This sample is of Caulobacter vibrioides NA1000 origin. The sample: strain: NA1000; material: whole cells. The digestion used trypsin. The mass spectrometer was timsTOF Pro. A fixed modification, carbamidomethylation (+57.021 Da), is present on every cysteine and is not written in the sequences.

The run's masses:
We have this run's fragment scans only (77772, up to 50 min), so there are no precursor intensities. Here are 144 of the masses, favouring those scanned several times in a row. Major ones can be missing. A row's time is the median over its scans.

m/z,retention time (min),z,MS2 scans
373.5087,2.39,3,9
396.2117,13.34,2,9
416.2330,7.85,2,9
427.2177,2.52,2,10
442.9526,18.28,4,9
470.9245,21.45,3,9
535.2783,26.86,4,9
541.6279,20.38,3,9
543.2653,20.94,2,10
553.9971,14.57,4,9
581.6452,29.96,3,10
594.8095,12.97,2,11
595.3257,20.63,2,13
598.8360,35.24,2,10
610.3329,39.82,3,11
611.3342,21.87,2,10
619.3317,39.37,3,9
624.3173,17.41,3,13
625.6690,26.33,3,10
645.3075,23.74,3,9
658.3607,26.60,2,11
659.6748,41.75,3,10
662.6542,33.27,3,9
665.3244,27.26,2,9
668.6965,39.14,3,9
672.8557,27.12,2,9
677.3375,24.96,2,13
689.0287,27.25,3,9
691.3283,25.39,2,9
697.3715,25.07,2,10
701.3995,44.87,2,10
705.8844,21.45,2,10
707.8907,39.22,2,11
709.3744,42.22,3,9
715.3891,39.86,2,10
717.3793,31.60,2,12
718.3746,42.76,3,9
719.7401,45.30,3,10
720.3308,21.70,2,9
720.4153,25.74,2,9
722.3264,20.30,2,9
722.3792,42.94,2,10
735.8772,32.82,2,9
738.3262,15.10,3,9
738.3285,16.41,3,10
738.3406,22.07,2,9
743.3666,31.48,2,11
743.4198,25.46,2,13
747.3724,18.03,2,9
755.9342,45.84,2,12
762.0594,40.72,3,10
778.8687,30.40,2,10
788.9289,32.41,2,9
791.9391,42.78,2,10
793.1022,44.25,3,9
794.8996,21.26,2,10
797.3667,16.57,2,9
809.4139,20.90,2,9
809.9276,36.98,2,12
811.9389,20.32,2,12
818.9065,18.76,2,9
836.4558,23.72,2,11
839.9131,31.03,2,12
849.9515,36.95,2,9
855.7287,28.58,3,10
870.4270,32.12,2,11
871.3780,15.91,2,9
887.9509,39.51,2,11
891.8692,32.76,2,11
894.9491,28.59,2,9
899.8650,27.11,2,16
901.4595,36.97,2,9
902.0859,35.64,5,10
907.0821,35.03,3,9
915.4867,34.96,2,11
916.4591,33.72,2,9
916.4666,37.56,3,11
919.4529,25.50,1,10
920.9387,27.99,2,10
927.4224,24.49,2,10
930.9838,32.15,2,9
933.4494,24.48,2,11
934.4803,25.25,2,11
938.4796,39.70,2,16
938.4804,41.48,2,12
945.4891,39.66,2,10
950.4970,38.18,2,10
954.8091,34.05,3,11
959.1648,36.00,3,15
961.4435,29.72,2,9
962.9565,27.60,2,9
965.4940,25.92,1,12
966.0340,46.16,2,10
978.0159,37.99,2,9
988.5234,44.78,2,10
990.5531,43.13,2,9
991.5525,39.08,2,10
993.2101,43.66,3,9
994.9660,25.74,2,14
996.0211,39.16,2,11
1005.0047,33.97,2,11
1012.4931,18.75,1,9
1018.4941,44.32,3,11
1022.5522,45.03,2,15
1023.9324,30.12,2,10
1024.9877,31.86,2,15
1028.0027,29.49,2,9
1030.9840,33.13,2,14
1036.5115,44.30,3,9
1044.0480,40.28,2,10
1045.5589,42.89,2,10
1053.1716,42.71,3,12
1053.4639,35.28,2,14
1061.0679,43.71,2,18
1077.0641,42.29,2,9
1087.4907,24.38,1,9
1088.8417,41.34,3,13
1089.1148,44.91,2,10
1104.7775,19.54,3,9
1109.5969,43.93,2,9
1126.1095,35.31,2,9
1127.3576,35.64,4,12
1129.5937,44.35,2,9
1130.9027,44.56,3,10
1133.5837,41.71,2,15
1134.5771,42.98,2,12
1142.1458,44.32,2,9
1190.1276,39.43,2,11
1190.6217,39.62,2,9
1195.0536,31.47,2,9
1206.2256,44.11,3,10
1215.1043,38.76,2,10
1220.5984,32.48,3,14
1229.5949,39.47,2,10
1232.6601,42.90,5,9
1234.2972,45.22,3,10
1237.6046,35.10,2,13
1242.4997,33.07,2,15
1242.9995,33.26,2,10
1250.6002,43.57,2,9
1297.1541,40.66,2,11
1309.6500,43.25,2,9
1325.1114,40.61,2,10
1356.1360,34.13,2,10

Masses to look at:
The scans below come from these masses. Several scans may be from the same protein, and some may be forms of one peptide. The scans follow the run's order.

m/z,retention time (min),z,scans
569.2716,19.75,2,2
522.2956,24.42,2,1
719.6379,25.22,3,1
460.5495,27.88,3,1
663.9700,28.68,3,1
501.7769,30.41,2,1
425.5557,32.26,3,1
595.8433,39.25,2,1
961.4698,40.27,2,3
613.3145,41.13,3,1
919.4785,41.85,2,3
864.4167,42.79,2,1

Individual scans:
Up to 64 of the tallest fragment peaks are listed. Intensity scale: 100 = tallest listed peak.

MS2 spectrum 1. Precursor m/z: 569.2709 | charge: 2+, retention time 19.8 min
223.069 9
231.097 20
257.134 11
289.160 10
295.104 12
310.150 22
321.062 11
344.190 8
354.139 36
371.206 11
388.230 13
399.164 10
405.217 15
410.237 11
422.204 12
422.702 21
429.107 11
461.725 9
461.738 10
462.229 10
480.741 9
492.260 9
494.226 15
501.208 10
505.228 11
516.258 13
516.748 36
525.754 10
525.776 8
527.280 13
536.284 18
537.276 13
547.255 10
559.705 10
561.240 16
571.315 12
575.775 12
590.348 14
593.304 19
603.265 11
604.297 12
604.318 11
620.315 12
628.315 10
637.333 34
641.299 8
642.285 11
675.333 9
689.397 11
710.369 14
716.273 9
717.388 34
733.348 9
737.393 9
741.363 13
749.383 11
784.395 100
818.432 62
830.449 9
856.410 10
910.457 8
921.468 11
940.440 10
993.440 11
Annotated peaks:
536.284  y4
637.333  y5
784.395  y6
921.468  y7
525.754  y8++
354.139  b3
501.208  b4
422.204  y3-NH3
620.315  y5-NH3
516.748  y8-H2O++
Proposed peptides:
1. SEHFTPYTR | 99%

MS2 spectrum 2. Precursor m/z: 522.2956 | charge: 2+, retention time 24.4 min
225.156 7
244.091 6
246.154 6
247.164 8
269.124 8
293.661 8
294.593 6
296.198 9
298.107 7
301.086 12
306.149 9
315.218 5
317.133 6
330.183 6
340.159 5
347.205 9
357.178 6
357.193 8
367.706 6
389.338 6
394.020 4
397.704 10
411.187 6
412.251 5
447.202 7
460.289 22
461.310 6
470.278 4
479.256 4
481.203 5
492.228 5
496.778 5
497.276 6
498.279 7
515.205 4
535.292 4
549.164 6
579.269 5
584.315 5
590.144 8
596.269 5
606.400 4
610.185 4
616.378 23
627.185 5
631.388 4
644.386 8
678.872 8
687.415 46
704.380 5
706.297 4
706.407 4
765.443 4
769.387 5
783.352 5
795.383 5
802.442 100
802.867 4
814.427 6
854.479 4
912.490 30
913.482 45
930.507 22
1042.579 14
Annotated peaks:
246.154  y2
347.205  y3
460.289  y4
616.378  y6
687.415  y7
802.442  y8
930.507  y9
357.178  b3
584.315  b6
330.183  y3-NH3
912.490  y9-H2O
913.482  y9-NH3
411.187  b4-NH3
244.091  int. QD
Proposed peptides:
1. LQDAGVITAR | 99%

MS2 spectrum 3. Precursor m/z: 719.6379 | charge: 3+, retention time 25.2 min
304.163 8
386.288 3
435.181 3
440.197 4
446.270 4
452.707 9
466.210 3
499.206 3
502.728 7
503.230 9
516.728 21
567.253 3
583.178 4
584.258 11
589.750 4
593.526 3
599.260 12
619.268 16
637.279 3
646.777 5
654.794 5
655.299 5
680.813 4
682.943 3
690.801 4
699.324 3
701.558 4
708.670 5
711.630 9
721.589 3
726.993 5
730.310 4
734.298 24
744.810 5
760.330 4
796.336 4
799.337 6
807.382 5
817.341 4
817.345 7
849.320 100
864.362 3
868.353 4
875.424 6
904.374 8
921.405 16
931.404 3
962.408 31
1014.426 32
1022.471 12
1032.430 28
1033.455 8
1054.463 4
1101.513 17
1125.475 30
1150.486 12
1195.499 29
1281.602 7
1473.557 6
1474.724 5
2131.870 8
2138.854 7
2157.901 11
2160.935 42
Annotated peaks:
304.163  y2
619.268  y5
734.298  y6
849.320  y7
962.408  y8
1125.475  y9
567.253  b6
730.310  b7
817.345  b8
904.374  b9
1032.430  b10
516.728  b10++
1195.499  b11
654.794  b12++
799.337  b8-H2O
1014.426  b10-H2O
589.750  b11-NH3++
655.299  b12++ 13C
Proposed peptides:
1. TGN[Deamidated]GHVYSSQYIDDDEAER | 90%

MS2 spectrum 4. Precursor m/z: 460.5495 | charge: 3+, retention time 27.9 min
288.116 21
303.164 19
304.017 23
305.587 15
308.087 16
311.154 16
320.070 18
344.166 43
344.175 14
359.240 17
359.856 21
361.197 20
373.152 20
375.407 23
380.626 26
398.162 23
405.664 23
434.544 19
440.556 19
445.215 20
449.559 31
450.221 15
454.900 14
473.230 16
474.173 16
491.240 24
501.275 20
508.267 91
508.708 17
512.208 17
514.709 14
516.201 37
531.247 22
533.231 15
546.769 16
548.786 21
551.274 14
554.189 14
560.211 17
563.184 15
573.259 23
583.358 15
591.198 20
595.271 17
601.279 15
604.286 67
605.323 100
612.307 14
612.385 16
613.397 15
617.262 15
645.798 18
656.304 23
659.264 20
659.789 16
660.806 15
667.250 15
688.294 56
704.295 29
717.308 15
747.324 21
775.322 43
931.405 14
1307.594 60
Annotated peaks:
361.197  y2
508.267  y3
605.323  y4
303.164  y4++
604.286  y9++
573.259  b5
688.294  b6
775.322  b7
344.175  y2-NH3
491.240  y3-NH3
531.247  y8-NH3++
595.271  y9-H2O++
645.798  y10-H2O++
747.324  a7
Proposed peptides:
1. ATERDDSPFWR | 99%

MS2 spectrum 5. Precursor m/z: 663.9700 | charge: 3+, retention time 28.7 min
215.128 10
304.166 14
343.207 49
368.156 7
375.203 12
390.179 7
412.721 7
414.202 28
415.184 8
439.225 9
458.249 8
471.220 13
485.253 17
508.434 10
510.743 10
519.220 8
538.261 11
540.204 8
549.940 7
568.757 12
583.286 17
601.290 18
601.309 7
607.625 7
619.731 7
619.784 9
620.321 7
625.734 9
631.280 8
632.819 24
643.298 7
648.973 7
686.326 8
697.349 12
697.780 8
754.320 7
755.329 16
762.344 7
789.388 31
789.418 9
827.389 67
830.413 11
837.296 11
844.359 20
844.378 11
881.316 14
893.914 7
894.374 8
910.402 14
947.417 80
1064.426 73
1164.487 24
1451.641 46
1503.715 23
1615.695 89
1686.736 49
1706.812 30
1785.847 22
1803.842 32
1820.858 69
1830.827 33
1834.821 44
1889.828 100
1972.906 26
Annotated peaks: no ion series assigned
Proposed peptides: no peptide assigned

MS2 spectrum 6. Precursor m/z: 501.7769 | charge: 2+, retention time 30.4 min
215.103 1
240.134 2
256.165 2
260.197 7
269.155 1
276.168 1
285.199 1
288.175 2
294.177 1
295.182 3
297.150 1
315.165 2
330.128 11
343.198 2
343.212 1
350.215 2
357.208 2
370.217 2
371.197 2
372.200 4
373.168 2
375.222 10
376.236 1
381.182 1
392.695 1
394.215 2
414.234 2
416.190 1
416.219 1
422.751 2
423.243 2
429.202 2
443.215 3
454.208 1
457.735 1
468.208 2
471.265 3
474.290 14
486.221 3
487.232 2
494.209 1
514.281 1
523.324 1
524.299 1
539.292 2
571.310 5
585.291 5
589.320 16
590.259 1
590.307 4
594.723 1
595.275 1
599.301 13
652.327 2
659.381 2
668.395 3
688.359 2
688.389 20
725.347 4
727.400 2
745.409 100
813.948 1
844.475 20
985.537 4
Annotated peaks:
260.197  y2
375.222  y3
474.290  y4
589.320  y5
688.389  y6
745.409  y7
844.475  y8
315.165  b4
414.234  b5
357.208  y3-H2O
571.310  y5-H2O
727.400  y7-H2O
240.134  b3-H2O
297.150  b4-H2O
725.347  b8-H2O
215.103  int. VD
256.165  int. VGV
330.128  int. DVD
443.215  int. DVDL
Proposed peptides:
1. GTVGVDVDLK | 99%

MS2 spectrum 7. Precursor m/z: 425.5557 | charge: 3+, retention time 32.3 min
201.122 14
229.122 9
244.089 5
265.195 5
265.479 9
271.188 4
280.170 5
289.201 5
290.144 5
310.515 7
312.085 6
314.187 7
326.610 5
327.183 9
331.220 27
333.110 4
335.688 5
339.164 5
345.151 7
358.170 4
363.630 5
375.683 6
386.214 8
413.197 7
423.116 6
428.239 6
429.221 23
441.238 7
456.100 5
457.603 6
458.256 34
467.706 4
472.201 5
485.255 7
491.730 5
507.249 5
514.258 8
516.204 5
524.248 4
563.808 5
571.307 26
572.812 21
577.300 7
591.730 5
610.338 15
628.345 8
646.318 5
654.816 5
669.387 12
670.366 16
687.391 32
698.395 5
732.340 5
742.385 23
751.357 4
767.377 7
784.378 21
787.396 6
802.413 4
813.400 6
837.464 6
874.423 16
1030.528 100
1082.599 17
Annotated peaks:
331.220  y2
280.170  y4++
687.391  y5
802.413  y6
458.256  y7++
1030.528  y8
428.239  y3-H2O
429.221  y3-NH3
670.366  y5-NH3
335.688  y5-NH3++
472.201  int. DLDQ
Proposed peptides:
1. MIDLDQIDRR | 99%

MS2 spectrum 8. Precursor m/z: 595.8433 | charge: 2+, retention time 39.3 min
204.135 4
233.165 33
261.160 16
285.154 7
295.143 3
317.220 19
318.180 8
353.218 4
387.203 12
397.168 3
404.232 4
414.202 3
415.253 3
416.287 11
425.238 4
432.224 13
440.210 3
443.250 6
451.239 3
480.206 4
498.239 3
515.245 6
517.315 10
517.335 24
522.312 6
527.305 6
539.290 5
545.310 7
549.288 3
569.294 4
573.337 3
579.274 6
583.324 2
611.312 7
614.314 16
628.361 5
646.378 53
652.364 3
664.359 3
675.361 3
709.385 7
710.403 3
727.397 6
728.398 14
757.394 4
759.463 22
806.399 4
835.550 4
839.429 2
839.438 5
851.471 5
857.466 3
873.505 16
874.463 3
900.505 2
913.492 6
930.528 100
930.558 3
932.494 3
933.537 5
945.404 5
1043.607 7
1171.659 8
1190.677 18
Annotated peaks:
204.135  y2
317.220  y3
416.287  y4
517.335  y5
646.378  y6
759.463  y7
873.505  y8
930.528  y9
1043.607  y10
522.312  y10++
261.160  b2
318.180  b3
432.224  b4
545.310  b5
874.463  b8
628.361  y6-H2O
913.492  y9-NH3
757.394  b7-H2O
233.165  a2
404.232  a4
517.315  a5
1190.677  p
285.154  int. LGN
414.202  int. GNIE
443.250  int. IETV
Proposed peptides:
1. FLGNIETVIGK | 99%

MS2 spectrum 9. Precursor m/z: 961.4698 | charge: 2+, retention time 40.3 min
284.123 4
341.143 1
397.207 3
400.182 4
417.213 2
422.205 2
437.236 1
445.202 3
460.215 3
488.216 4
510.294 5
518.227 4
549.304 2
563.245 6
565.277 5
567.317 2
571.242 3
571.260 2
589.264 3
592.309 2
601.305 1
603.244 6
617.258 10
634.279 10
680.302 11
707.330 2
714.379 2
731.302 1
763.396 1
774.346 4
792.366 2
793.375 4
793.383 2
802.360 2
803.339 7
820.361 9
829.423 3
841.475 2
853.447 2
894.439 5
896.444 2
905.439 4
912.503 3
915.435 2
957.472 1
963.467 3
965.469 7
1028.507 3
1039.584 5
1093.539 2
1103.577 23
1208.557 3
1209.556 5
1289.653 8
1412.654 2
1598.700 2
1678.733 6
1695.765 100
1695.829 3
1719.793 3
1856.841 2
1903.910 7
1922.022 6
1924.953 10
Annotated peaks:
565.277  y4
680.302  y5
793.383  y6
894.439  y7
965.469  y8
1093.539  y9
1208.557  y10
1412.654  y12
1598.700  y14
1695.765  y15
510.294  b5
567.317  b6
714.379  b7
829.423  b8
957.472  b9
1028.507  b10
1678.733  y15-NH3
549.304  b6-H2O
284.123  int. PDA
397.207  int. LPDA
488.216  int. PDAGF
603.244  int. PDAGFD
1209.556  y10 13C
Proposed peptides:
1. LLPDAGFDQATIDEFNR | 99%

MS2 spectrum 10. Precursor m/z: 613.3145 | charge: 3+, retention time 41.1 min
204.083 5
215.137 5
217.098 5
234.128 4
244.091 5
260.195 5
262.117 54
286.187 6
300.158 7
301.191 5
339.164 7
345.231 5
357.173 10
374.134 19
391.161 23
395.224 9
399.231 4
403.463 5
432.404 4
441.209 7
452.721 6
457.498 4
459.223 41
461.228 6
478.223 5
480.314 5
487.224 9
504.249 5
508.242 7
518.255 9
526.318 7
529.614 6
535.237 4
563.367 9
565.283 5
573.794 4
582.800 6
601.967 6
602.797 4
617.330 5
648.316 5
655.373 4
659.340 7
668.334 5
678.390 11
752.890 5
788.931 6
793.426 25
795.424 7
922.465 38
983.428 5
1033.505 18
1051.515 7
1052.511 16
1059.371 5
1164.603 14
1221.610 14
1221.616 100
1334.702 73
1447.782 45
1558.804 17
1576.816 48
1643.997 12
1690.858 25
Annotated peaks:
563.367  y4
678.390  y5
793.426  y6
922.465  y7
1051.515  y8
1164.603  y9
582.800  y9++
1221.610  y10
1334.702  y11
1447.782  y12
1576.816  y13
1690.858  y14
262.117  b2
391.161  b3
504.249  b4
617.330  b5
286.187  y2-NH3
452.721  y7-H2O++
1033.505  y8-H2O
573.794  y9-H2O++
602.797  y10-NH3++
659.340  y11-NH3++
1558.804  y13-H2O
374.134  b3-NH3
487.224  b4-NH3
234.128  a2
244.091  int. NE
300.158  int. GLE
Proposed peptides:
1. FNELLGLEEDDFLRK | 99%

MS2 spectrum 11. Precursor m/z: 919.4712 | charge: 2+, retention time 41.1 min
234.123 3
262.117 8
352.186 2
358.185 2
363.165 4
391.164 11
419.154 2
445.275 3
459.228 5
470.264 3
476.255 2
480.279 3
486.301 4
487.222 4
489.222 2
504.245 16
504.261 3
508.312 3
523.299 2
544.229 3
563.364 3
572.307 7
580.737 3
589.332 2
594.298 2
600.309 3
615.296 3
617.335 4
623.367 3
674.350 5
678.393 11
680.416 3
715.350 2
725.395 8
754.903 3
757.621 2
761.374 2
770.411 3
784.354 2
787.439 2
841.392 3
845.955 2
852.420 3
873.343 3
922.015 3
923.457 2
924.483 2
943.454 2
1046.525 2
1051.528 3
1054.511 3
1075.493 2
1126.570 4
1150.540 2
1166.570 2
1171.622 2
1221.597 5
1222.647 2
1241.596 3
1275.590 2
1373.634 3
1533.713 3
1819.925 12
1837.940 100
The same neutral mass as scan 10, in a different charge state and at about the same time. Recurring here: scan 10's b2, b3, b4, b5, y4, y5 and y10.
Annotated peaks:
563.364  y4
678.393  y5
1221.597  y10
262.117  b2
391.164  b3
504.245  b4
617.335  b5
674.350  b6
787.439  b7
1275.590  b11
487.222  b4-NH3
600.309  b5-NH3
770.411  b7-NH3
234.123  a2
363.165  a3
589.332  a5
1837.940  p
470.264  int. NELL
Proposed peptides:
1. FNELLGLEEDDFLRK | 99%

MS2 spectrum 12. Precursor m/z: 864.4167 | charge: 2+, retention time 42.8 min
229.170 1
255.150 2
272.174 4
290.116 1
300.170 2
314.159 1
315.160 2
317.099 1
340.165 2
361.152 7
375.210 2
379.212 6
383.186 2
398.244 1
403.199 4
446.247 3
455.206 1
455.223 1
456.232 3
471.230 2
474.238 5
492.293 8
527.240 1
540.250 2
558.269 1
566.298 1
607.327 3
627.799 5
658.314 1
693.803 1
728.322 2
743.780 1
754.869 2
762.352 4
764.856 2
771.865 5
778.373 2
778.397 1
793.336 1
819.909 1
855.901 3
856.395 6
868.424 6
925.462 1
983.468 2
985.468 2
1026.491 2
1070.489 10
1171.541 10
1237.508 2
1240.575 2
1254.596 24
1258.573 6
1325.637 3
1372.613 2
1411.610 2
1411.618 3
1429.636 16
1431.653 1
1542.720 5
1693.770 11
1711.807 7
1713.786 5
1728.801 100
Annotated peaks:
778.373  y6
925.462  y7
1026.491  y8
1254.596  y10
627.799  y10++
1325.637  y11
403.199  b4
474.238  b5
314.159  b3-H2O
456.232  b5-H2O
855.901  p-NH3++
Proposed peptides:
1. LSMAAPMTFVDNQFR | 90%
Probable second peptide in the scan: WLGNSTSDNFDLFGR (2+, m/z 864.90): b2 300.170, y4 492.293, b5 558.269, y7 868.424, y9 1070.489, y10 1171.541, b11 1237.508, y11 1258.573, y12 1372.613, y13 1429.636, y14 1542.720

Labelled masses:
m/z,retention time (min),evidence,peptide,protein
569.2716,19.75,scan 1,SEHFTPYTR,Tryptophan halogenase superfamily protein (A0A0H3C7I5)
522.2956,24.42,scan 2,LQDAGVITAR,AsnC-family transcriptional regulator (A0A0H3C5E2)
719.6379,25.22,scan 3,TGN[Deamidated]GHVYSSQYIDDDEAER,Tryptophan halogenase superfamily protein (A0A0H3C7I5)
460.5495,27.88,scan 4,ATERDDSPFWR,Tryptophan halogenase superfamily protein (A0A0H3C7I5)
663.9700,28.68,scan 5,not assigned,-
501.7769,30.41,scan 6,GTVGVDVDLK,Endoribonuclease L-PSP (A0A0H3CA66)
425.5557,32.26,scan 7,MIDLDQIDRR,AsnC-family transcriptional regulator (A0A0H3C5E2)
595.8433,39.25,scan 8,FLGNIETVIGK,Tryptophan halogenase superfamily protein (A0A0H3C7I5)
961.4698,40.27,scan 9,LLPDAGFDQATIDEFNR,Tryptophan halogenase superfamily protein (A0A0H3C7I5)
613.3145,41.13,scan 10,FNELLGLEEDDFLRK,Tryptophan halogenase superfamily protein (A0A0H3C7I5)
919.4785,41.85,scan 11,FNELLGLEEDDFLRK,Tryptophan halogenase superfamily protein (A0A0H3C7I5)
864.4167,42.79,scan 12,LSMAAPMTFVDNQFR,Conserved transmembrane protein (A0A0H3C9N7)

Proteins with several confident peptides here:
- Scans 1, 3, 4, 8, 9, 10 and 11: 6 peptides of Tryptophan halogenase superfamily protein (CCNA_01831, A0A0H3C7I5). These scans cover residues 57-71, 252-260, 278-296, 359-375, 394-404 and 470-480 of its 507 residues.
- Scans 2 and 7: 2 peptides of AsnC-family transcriptional regulator (CCNA_00432, A0A0H3C5E2). These scans cover residues 10-19 and 53-62 of its 164 residues.